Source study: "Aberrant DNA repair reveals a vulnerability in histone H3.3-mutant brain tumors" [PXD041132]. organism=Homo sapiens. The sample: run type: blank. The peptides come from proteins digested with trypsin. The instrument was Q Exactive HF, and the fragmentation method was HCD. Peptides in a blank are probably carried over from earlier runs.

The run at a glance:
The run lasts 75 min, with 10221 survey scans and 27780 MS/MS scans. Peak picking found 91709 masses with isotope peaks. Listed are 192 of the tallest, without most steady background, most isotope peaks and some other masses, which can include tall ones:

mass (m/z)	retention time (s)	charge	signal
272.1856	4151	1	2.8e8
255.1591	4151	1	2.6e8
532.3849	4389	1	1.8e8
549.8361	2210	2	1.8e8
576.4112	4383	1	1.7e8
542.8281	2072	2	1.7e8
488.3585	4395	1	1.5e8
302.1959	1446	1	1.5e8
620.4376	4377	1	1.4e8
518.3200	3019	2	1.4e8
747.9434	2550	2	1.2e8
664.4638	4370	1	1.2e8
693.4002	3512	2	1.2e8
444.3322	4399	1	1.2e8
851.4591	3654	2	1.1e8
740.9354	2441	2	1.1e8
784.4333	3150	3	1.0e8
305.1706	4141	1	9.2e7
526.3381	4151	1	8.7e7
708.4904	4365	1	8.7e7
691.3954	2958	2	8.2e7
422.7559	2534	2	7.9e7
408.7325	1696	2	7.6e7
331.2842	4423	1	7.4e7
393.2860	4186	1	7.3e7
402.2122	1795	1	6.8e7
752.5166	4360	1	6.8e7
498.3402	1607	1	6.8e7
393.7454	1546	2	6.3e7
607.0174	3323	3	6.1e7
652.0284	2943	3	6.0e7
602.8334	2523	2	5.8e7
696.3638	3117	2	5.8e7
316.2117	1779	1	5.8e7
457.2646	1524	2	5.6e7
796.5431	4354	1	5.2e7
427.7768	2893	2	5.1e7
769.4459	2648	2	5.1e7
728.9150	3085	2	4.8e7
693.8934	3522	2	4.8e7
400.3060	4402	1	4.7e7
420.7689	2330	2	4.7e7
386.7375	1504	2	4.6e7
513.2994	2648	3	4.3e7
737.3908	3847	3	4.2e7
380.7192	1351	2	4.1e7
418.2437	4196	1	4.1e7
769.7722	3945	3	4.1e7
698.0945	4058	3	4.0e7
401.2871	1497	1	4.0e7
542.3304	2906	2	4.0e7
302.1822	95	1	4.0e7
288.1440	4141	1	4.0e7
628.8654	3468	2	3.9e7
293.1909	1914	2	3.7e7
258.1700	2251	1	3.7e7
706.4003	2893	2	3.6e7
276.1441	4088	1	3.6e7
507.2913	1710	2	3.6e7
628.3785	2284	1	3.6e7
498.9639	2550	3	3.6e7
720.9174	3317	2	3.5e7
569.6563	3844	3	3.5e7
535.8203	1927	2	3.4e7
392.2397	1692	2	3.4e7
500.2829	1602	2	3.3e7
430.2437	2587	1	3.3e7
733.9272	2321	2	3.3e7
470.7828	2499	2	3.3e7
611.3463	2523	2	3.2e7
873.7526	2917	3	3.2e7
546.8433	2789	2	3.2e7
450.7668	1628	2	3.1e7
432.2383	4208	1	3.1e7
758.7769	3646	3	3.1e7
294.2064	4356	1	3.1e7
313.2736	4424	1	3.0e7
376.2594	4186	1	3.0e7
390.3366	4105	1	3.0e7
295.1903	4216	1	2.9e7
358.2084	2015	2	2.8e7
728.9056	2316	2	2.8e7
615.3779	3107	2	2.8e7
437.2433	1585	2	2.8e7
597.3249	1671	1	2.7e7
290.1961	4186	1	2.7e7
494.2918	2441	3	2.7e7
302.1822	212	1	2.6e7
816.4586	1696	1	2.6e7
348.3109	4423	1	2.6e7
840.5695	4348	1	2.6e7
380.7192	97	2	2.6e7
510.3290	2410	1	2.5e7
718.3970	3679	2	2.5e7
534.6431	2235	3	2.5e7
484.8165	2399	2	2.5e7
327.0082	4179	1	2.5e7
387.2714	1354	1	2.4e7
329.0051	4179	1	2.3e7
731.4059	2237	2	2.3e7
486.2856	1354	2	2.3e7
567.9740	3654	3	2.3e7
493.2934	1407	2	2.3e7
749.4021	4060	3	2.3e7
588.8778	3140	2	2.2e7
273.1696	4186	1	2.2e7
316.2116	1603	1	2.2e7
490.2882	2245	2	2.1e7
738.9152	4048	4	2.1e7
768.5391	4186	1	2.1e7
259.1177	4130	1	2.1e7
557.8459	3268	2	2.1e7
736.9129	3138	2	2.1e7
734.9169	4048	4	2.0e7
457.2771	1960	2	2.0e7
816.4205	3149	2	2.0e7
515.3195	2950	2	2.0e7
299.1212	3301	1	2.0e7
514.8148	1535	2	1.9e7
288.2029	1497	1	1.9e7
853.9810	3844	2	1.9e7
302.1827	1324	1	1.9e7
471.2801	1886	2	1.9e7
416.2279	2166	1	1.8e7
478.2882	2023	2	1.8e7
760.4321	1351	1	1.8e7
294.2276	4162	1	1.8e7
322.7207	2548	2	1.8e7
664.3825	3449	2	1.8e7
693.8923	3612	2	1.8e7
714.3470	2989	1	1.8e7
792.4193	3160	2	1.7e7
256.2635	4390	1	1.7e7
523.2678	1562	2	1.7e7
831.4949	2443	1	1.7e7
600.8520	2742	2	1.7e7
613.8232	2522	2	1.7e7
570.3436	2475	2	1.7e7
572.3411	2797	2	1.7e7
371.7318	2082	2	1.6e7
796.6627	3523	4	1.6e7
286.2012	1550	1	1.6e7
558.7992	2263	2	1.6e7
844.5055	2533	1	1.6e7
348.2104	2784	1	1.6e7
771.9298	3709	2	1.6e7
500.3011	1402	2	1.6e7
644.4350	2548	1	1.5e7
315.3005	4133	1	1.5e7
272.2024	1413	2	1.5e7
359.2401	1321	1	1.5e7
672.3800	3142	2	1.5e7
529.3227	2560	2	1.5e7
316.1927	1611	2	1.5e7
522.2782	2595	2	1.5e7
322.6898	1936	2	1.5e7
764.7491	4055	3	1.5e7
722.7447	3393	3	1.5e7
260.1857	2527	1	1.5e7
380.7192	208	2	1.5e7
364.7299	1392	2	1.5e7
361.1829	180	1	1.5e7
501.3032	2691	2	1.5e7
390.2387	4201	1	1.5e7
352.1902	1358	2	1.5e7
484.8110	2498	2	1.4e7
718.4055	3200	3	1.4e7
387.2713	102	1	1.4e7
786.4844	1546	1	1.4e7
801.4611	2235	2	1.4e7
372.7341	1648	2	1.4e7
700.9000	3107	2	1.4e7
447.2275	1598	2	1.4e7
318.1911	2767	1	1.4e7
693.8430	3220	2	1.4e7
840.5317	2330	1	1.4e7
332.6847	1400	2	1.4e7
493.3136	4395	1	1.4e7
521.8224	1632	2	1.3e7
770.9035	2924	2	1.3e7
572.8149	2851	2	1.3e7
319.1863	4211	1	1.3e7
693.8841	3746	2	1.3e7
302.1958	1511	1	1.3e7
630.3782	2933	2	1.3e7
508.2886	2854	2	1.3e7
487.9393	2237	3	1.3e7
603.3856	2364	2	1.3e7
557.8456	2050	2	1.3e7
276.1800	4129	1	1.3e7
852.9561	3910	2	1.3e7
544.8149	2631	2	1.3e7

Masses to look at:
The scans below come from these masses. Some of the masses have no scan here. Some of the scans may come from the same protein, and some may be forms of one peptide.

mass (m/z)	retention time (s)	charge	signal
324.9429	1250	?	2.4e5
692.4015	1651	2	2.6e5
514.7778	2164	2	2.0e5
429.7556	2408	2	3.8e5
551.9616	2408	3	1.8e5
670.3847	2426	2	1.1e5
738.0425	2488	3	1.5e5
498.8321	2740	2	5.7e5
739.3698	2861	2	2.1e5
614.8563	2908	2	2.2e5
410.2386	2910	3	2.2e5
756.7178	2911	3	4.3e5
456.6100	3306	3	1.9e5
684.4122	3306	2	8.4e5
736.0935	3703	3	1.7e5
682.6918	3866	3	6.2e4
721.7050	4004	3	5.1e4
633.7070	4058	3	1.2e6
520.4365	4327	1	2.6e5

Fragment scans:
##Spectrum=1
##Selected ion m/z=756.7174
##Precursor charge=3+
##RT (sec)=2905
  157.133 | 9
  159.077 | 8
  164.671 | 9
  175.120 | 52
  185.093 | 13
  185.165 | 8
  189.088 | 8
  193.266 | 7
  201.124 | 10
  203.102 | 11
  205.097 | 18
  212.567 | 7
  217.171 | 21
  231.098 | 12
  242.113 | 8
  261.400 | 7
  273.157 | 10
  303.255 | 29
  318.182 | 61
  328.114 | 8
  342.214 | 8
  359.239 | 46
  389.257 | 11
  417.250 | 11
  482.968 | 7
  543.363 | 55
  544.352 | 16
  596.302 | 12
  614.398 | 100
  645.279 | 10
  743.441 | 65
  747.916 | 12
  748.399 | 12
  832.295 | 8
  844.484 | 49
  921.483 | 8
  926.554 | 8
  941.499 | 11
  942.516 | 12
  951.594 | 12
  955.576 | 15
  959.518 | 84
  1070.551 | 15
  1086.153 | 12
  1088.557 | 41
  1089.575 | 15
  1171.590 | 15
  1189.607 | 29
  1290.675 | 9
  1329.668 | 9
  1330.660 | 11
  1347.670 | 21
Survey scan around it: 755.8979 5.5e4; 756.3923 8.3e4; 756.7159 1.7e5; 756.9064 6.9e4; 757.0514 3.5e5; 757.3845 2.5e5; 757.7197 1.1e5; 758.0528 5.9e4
Peak labels:
- y1, 175.120
- y2, 359.239
- y3, 543.363
- y4, 614.398
- y5, 743.441
- y6, 844.484
- y7, 959.518
- y8, 1088.557
- y9, 1189.607
- y11, 1347.670
- b2, 205.097
- b3, 318.182
- b4, 417.250
- y2-NH3, 342.214
- y7-H2O, 941.499
- y8-H2O, 1070.551
- y9-H2O, 1171.590
- y11-H2O, 1329.668
- y11-NH3, 1330.660
- a4, 389.257
- internal SA, 159.077
- internal TT-H2O, 185.093
- internal TS, 189.088
- internal VT, 201.124
- internal TT, 203.102
- internal TE, 231.098
ID: FGIVTSSAGTGTTEDTEAK[Propionyl]K[Propionyl]R, 90%
From: SAP domain-containing ribonucleoprotein (SARNP, P82979)

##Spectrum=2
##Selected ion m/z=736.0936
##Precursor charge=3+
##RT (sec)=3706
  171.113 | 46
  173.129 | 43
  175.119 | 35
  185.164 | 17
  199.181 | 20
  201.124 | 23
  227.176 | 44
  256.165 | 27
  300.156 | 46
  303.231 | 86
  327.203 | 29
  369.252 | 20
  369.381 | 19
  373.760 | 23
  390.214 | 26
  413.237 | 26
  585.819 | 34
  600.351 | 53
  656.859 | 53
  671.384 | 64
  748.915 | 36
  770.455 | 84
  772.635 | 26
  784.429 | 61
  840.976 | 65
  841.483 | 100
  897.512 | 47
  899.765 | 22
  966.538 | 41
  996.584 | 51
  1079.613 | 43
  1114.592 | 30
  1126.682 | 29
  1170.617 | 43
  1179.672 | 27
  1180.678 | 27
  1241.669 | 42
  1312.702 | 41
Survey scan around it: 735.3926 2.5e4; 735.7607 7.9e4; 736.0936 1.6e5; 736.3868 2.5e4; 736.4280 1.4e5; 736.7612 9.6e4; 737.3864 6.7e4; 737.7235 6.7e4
Peak labels:
- y3, 390.214
- y10, 1170.617
- y10^2, 585.819
- y11, 1241.669
- y12, 1312.702
- y12^2, 656.859
- y13^2, 748.915
- y14^2, 784.429
- y15^2, 840.976
- y16^2, 897.512
- b2, 171.113
- b3, 300.156
- b4, 413.237
- internal AK[Propionyl]A, 327.203
- internal LAK[Propionyl], 369.252
- y15^2+i, 841.483
ID: VAELLLAK[Propionyl]AAGPELRVEGWK, 90%
From: Queuosine 5'-phosphate N-glycosylase/hydrolase (QNG1, Q5T6V5)

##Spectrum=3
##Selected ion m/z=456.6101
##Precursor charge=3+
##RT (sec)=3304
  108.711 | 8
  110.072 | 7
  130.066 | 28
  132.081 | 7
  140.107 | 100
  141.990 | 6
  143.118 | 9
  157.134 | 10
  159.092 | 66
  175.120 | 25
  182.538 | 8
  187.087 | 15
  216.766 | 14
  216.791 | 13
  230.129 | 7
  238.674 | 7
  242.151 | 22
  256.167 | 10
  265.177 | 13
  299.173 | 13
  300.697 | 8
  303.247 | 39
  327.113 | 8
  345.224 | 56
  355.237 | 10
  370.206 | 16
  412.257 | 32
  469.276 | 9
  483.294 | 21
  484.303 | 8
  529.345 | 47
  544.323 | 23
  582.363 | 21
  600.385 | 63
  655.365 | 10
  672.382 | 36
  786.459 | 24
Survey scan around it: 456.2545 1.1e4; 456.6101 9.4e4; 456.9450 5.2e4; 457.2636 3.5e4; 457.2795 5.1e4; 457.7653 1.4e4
Peak labels:
- y1, 175.120
- y3, 345.224
- y4, 529.345
- y4^2, 265.177
- y5, 600.385
- y5^2, 300.697
- y6, 786.459
- b3, 412.257
- b4, 483.294
- b4^2, 242.151
- b5, 582.363
- internal K[Propionyl]A, 256.167
- internal NK[Propionyl], 299.173
- internal K[Propionyl]AV, 355.237
- internal NK[Propionyl]A, 370.206
- internal NK[Propionyl]AV, 469.276
- imm W, 159.092
ID: LNK[Propionyl]AVWAK[Propionyl]GIR, 85% / something else, 15%
From: Large ribosomal subunit protein eL31 (RPL31, P62899)

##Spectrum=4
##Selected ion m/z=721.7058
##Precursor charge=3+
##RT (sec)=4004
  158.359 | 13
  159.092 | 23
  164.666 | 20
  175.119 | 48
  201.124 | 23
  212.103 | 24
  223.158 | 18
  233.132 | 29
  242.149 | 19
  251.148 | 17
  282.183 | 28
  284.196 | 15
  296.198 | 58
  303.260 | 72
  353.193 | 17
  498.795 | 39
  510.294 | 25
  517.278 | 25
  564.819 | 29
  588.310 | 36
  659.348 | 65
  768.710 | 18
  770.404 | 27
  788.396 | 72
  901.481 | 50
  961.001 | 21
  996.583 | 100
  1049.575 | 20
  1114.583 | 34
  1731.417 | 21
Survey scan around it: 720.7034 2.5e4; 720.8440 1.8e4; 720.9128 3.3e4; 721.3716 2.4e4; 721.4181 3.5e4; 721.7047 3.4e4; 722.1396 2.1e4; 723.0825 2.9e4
Peak labels:
- y1, 175.119
- y4, 517.278
- y5, 588.310
- y6, 659.348
- y7, 788.396
- y8, 901.481
- b6, 770.404
- a2, 233.132
- internal PK[Propionyl]VE, 510.294
- imm W, 159.092
ID: M[Oxidation]IPK[Propionyl]VEWSAFLEAADNLR isolated at M+1, 40% / something else, 60%
From: Multifunctional methyltransferase subunit TRM112-like protein (TRMT112, Q9UI30), if the peptide is right

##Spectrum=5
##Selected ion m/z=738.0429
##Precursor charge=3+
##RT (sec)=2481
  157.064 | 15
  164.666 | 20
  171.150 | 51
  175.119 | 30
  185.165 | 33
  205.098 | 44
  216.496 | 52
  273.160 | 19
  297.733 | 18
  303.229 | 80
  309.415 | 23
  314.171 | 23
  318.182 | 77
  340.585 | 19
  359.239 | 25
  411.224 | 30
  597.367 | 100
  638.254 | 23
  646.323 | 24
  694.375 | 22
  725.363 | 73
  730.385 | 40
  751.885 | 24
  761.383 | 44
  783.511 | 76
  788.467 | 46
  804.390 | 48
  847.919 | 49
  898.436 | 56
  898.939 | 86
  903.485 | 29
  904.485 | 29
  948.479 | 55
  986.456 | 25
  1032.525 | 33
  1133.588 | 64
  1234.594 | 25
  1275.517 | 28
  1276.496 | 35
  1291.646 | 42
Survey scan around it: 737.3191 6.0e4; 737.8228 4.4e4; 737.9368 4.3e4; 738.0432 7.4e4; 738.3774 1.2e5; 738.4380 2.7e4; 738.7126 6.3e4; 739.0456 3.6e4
Compared with scan 1, this peptide measures about 56.02 Da lighter. Shared peaks include scan 1's b2, b3, y1 and y2. Shifted by that mass: that scan's y6 to 788.467, y7 to 903.485, y8 to 1032.525, y9 to 1133.588, y11 to 1291.646.
Peak labels:
- y1, 175.119
- y2, 359.239
- y6, 788.467
- y7, 903.485
- y8, 1032.525
- y9, 1133.588
- y11, 1291.646
- y11^2, 646.323
- y13^2, 725.363
- y15^2, 804.390
- y16^2, 847.919
- y17^2, 898.436
- b2, 205.098
- b3, 318.182
- y14-H2O^2, 751.885
- y17^2+i, 898.939
- y7+i, 904.485
ID: FGIVTSSAGTGTTEDTEAKK[Propionyl]R, 80% / FGIVTSSAGTGTTEDTEAK[Propionyl]KR, 10%
The fragments leave the site open.
From: SAP domain-containing ribonucleoprotein (SARNP, P82979)

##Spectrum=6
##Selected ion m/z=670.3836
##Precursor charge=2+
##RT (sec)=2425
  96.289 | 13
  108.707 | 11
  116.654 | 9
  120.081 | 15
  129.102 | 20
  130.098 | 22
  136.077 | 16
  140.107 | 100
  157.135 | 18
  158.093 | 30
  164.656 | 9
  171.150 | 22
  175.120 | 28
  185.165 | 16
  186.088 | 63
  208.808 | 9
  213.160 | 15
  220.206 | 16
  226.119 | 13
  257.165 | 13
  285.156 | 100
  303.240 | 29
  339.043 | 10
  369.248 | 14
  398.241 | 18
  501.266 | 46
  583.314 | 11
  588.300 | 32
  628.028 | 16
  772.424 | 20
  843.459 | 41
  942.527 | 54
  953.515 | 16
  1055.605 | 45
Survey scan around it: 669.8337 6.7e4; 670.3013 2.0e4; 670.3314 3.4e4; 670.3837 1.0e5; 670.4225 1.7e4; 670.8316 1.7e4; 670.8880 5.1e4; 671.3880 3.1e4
Peak labels:
- y5, 501.266
- y6, 588.300
- y7, 772.424
- y8, 843.459
- y9, 942.527
- y10, 1055.605
- b2, 186.088
- b3, 285.156
- b4, 398.241
- y1-H2O, 129.102
- a2, 158.093
- internal VI-CO, 185.165
- internal VI, 213.160
ID: NAVIVAK[Propionyl]SPDAAK, 90%
From: Phosphoribosyl pyrophosphate synthase-associated protein 1 (PRPSAP1, Q14558)

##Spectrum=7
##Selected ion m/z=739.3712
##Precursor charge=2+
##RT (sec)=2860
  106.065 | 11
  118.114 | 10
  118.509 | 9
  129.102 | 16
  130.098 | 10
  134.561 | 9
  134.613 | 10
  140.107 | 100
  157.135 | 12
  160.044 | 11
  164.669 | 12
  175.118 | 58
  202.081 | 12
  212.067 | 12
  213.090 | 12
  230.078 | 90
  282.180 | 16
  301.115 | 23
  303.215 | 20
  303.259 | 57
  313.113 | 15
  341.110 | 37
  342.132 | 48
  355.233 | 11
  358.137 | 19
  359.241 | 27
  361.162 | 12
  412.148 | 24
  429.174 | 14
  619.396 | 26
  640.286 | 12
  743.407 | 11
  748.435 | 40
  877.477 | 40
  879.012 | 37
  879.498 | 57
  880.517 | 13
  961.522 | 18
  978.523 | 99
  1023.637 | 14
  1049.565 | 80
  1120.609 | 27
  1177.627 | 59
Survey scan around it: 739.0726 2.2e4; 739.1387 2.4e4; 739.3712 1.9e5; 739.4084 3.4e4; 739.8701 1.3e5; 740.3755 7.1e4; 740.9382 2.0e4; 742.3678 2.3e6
Peak labels:
- y1, 175.118
- y2, 359.241
- y4, 619.396
- y5, 748.435
- y6, 877.477
- y7, 978.523
- y8, 1049.565
- y9, 1120.609
- y10, 1177.627
- b2, 230.078
- b3, 301.115
- b4, 358.137
- b5, 429.174
- b2-H2O, 212.067
- b4-NH3, 341.110
- b5-NH3, 412.148
- a2, 202.081
ID: DNAGAATEEFIK[Propionyl]R, 90%
From: Fructose-bisphosphate aldolase C (ALDOC, P09972)

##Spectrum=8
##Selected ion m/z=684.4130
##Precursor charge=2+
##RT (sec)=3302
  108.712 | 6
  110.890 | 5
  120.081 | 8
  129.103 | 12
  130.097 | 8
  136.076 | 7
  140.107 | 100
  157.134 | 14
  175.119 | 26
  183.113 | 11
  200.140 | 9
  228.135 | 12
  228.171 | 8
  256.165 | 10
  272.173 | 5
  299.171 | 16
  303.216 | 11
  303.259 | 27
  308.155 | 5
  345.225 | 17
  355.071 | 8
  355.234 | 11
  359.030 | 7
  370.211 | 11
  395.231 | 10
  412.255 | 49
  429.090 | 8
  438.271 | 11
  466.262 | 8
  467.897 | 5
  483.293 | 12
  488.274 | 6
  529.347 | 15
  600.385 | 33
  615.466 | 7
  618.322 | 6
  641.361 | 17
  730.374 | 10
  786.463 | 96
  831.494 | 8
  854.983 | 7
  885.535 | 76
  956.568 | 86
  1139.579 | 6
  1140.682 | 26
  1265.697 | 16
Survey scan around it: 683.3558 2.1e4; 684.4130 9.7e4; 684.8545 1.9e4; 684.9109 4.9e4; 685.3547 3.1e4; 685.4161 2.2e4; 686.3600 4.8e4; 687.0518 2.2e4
The same neutral mass as scan 3, at another charge and at about the same time. Recurring here: scan 3's b3, b4, y1, y3, y4, y5 and y6.
Peak labels:
- y1, 175.119
- y3, 345.225
- y4, 529.347
- y5, 600.385
- y6, 786.463
- y7, 885.535
- y8, 956.568
- y9, 1140.682
- b2, 228.135
- b3, 412.255
- b4, 483.293
- b3-NH3, 395.231
- b4-NH3, 466.262
- a2, 200.140
- internal K[Propionyl]A-CO, 228.171
- internal K[Propionyl]A, 256.165
- internal NK[Propionyl], 299.171
- internal K[Propionyl]AV, 355.234
- internal NK[Propionyl]A, 370.211
ID: LNK[Propionyl]AVWAK[Propionyl]GIR, 90%
From: Large ribosomal subunit protein eL31 (RPL31, P62899)

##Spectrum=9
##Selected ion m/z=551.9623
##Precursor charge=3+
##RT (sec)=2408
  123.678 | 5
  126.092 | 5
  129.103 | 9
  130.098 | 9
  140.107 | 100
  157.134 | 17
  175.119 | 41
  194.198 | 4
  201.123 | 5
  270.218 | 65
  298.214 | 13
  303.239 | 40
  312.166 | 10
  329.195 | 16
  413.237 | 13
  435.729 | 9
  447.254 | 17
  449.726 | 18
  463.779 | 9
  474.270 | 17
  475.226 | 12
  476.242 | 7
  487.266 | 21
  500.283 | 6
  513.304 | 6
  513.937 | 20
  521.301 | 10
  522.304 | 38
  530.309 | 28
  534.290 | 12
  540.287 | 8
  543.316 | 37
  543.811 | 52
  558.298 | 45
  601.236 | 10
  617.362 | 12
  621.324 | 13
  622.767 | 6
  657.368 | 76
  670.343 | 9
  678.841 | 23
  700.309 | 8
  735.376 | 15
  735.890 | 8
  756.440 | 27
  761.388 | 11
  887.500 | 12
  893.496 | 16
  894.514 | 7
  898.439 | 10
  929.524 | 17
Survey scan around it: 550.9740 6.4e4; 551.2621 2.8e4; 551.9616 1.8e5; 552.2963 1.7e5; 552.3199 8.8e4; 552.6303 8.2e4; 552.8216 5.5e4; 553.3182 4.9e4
Peak labels:
- y1, 175.119
- y3, 329.195
- y5, 487.266
- y6, 558.298
- y7, 657.368
- y8, 756.440
- y9, 893.496
- y9^2, 447.254
- y12^2, 621.324
- y13^2, 678.841
- y14^2, 735.376
- b2, 298.214
- b3, 413.237
- b6, 761.388
- b7, 898.439
- b7^2, 449.726
- y3-NH3, 312.166
- y6-H2O, 540.287
- a1, 157.134
- a2, 270.218
ID: K[Propionyl]LDYGQHVVAGTPGR, 55% / [Propionyl]-KLDYGQHVVAGTPGR, 30%
The fragments leave the site open.
From: Eukaryotic initiation factor 4A-III (EIF4A3, P38919)

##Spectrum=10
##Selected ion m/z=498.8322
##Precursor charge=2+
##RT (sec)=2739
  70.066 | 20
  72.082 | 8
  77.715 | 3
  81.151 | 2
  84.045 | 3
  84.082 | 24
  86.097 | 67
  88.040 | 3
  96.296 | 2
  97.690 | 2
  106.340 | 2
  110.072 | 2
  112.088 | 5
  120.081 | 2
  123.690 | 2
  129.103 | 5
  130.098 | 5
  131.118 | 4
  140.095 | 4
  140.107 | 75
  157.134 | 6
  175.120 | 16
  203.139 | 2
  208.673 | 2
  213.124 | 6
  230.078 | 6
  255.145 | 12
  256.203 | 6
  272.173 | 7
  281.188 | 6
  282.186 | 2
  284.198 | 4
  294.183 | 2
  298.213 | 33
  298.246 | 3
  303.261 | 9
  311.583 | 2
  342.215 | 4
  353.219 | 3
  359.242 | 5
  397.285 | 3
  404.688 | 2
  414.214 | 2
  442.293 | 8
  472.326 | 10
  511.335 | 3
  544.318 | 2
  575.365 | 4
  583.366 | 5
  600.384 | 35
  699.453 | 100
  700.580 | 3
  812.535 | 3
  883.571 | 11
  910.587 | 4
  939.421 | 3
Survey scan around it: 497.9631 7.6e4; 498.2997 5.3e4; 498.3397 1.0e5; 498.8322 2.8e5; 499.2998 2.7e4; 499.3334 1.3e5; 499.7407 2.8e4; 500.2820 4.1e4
Peak labels:
- y1, 175.120
- y2, 359.242
- y3, 472.326
- y4, 600.384
- y5, 699.453
- y6, 883.571
- y6^2, 442.293
- b2, 298.213
- b3, 397.285
- y2-NH3, 342.215
- b2-NH3, 281.188
- internal K[Propionyl]V-CO, 256.203
- internal K[Propionyl]V, 284.198
- imm V, 72.082
- imm Q-NH3, 84.045
- imm L/I, 86.097
- imm R-NH3, 112.088
ID: LK[Propionyl]VQLK[Propionyl]R, 90%
From: CUGBP Elav-like family member 1 (CELF1, Q92879) (or a close relative)

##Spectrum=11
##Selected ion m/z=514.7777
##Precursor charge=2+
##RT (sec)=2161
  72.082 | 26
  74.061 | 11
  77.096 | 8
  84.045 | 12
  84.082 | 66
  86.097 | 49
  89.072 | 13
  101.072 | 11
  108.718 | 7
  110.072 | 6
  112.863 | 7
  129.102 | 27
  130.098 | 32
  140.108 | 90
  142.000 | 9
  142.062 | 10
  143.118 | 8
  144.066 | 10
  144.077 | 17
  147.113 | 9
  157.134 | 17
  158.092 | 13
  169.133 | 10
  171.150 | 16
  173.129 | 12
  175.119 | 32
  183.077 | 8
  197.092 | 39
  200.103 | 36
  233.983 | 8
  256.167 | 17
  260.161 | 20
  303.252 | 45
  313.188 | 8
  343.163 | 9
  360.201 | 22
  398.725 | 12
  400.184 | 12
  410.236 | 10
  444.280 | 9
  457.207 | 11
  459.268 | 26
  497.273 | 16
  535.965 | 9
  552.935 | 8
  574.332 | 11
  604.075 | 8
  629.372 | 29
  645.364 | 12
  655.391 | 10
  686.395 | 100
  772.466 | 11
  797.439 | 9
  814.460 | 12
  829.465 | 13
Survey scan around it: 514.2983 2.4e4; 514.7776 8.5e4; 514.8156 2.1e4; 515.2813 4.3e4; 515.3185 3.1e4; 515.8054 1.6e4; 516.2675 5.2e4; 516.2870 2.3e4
Peak labels:
- y1, 175.119
- y3, 360.201
- y4, 459.268
- y6, 629.372
- y7, 686.395
- y8, 814.460
- b1, 144.066
- b3, 343.163
- b4, 400.184
- b5, 457.207
- y1-NH3, 158.092
- b2-H2O, 197.092
- imm V, 72.082
- imm T, 74.061
- imm Q-NH3, 84.045
- imm L/I, 86.097
- imm Q, 101.072
ID: [Acetyl]-TAQGGLVANR, 99%
From: ER membrane protein complex subunit 4 (EMC4, Q5J8M3)

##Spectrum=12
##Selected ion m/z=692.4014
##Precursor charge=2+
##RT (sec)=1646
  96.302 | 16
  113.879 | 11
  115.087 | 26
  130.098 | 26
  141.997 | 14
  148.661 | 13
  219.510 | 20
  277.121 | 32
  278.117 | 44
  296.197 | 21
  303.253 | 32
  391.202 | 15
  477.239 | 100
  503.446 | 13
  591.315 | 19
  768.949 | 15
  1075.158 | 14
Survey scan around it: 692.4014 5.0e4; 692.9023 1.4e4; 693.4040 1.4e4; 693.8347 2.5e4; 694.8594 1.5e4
Peak labels: none
ID: no peptide assigned

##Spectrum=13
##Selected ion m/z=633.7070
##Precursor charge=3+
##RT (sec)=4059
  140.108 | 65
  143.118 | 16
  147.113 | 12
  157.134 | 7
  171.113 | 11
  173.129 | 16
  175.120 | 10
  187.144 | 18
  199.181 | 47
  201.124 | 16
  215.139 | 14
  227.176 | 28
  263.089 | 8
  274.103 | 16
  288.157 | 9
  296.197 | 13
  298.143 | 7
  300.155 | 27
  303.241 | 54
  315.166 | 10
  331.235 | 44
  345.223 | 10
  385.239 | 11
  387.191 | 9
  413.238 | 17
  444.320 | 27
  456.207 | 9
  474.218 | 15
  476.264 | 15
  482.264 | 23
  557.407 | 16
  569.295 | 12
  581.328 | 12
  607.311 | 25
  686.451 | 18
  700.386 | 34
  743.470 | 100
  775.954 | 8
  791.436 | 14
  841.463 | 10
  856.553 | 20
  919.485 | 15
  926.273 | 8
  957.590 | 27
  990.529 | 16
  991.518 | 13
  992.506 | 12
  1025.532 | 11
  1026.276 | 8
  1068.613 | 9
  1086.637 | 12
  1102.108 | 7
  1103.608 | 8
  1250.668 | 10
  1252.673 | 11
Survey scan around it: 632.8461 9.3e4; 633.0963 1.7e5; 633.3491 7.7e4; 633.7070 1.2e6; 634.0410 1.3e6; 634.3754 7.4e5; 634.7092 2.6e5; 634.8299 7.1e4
Peak labels:
- y1, 147.113
- y2, 331.235
- y3, 444.320
- y4, 557.407
- y5, 686.451
- y6, 743.470
- y7, 856.553
- y8, 957.590
- y9, 1086.637
- b2, 227.176
- b7, 700.386
- y9-H2O, 1068.613
- b3-H2O, 296.197
- b10-H2O, 1025.532
- a2, 199.181
- internal IG-CO, 143.118
- internal IG, 171.113
- internal LS-CO, 173.129
- internal TI-CO, 187.144
- internal LS, 201.124
- internal TI, 215.139
- internal SAD, 274.103
- internal SIS, 288.157
- internal ADI, 300.155
- internal ISAD, 387.191
- internal IGEI, 413.238
ID: ILSISADIETIGEILK[Propionyl]K, 85% / something else, 15%
From: Heterogeneous nuclear ribonucleoprotein K (HNRNPK, P61978)

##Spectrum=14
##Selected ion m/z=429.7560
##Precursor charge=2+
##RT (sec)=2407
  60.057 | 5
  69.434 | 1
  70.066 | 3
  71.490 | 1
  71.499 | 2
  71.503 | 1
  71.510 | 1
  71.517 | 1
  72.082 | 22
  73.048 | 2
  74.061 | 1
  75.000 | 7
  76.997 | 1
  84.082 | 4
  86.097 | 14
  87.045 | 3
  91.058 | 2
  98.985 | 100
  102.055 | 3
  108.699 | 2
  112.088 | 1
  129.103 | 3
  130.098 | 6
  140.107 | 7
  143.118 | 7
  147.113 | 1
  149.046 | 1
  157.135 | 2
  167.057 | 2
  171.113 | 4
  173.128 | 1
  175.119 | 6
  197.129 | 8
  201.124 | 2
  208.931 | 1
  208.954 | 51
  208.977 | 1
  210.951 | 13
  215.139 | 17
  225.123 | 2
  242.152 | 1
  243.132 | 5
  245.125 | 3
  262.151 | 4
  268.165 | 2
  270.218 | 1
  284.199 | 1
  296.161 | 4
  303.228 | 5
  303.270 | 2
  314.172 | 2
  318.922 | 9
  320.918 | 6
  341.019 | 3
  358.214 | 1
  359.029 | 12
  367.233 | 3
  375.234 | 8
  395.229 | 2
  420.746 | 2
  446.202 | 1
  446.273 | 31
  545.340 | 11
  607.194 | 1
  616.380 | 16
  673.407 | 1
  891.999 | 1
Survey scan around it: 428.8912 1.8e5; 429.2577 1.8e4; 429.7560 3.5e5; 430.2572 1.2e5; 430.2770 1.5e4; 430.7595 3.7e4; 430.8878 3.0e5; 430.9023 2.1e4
Peak labels:
- y1, 175.119
- y2, 262.151
- y4, 446.273
- y5, 545.340
- y6, 616.380
- b2, 243.132
- b3, 314.172
- y2-NH3, 245.125
- b2-H2O, 225.123
- b3-H2O, 296.161
- b4-H2O, 395.229
- a2, 215.139
- parent-H2O^2, 420.746
- internal AVL, 284.199
- imm V, 72.082
- imm L/I, 86.097
- imm E, 102.055
- imm R-NH3, 112.088
ID: LEAVLASR, 70% / something else, 30%
From: Nucleolar complex protein 4 homolog (NOC4L, Q9BVI4), if the peptide is right

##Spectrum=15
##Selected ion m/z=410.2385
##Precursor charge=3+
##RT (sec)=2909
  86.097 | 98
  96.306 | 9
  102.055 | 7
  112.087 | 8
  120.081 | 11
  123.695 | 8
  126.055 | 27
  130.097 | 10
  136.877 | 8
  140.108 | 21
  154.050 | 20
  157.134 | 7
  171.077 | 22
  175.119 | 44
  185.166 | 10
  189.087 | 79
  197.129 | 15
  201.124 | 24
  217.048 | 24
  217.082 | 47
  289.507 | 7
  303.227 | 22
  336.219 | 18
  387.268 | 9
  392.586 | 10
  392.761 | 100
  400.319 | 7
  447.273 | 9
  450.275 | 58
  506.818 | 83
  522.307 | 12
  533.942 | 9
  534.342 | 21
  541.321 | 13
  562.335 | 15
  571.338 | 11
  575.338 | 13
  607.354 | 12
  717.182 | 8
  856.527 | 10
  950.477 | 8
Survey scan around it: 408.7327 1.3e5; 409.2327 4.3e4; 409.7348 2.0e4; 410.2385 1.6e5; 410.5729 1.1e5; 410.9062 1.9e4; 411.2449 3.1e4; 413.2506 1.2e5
Peak labels:
- y1, 175.119
- y5^2, 336.219
- y6^2, 392.761
- y7^2, 450.275
- y8^2, 506.818
- y9^2, 571.338
- b2, 217.082
- y4-NH3, 541.321
- y9-H2O^2, 562.335
- a2, 189.087
- imm L/I, 86.097
- imm E, 102.055
- imm R-NH3, 112.087
ID: SEIDLLNIRR, 99%
From: Annexin A6 (ANXA6, P08133)

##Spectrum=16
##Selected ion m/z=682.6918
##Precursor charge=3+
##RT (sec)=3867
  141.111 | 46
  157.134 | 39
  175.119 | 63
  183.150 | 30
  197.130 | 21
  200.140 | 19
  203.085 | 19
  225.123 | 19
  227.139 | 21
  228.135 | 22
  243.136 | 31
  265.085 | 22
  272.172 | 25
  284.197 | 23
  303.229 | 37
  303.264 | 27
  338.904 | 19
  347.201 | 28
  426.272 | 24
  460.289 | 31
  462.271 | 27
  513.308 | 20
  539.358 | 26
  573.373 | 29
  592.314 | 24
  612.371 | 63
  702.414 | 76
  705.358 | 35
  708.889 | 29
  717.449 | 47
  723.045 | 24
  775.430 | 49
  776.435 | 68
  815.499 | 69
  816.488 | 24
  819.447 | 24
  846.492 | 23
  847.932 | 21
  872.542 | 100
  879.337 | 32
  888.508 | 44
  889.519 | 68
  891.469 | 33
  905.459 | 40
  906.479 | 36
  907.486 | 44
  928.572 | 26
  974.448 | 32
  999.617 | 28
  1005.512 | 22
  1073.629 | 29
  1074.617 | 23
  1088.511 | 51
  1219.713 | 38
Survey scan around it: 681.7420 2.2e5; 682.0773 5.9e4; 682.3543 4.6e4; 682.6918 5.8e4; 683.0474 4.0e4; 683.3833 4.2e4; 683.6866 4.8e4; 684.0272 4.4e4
Peak labels:
- y1, 175.119
- y3, 347.201
- y4, 460.289
- y5, 573.373
- y6, 702.414
- y7, 815.499
- y8, 928.572
- y9, 999.617
- b2, 203.085
ID: AMEGAGTDEK[Propionyl]ALIEILATR isolated at M+1, 90%
From: Annexin A6 (ANXA6, P08133)

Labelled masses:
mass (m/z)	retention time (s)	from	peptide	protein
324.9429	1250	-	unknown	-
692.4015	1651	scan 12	unknown	-
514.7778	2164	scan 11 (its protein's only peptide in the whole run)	[Acetyl]-TAQGGLVANR	EMC4 (rests on one peptide)
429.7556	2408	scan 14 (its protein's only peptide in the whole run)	LEAVLASR (uncertain)	NOC4L, if the peptide is right (rests on one peptide)
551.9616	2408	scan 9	K[Propionyl]LDYGQHVVAGTPGR (site uncertain)	EIF4A3
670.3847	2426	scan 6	NAVIVAK[Propionyl]SPDAAK	PRPSAP1
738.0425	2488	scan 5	FGIVTSSAGTGTTEDTEAKK[Propionyl]R (site uncertain)	SARNP
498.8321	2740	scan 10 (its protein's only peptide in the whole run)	LK[Propionyl]VQLK[Propionyl]R	CELF1 (or a close relative) (rests on one peptide)
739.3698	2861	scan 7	DNAGAATEEFIK[Propionyl]R	ALDOC
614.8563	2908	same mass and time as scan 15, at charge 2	SEIDLLNIRR	ANXA6
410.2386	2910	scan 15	SEIDLLNIRR	ANXA6
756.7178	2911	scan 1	FGIVTSSAGTGTTEDTEAK[Propionyl]K[Propionyl]R	SARNP
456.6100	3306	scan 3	LNK[Propionyl]AVWAK[Propionyl]GIR	RPL31
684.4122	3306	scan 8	LNK[Propionyl]AVWAK[Propionyl]GIR	RPL31
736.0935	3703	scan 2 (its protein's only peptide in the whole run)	VAELLLAK[Propionyl]AAGPELRVEGWK	QNG1 (rests on one peptide)
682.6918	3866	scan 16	AMEGAGTDEK[Propionyl]ALIEILATR isolated at M+1	ANXA6
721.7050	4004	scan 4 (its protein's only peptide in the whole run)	M[Oxidation]IPK[Propionyl]VEWSAFLEAADNLR isolated at M+1 (only a guess)	TRMT112, if the peptide is right (rests on one peptide)
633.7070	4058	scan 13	ILSISADIETIGEILK[Propionyl]K	HNRNPK
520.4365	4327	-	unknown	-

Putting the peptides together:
- Scans 15 and 16: 2 peptides of Annexin A6 (ANXA6, P08133). These scans cover residues 447-465 and 630-639 of its 673 residues.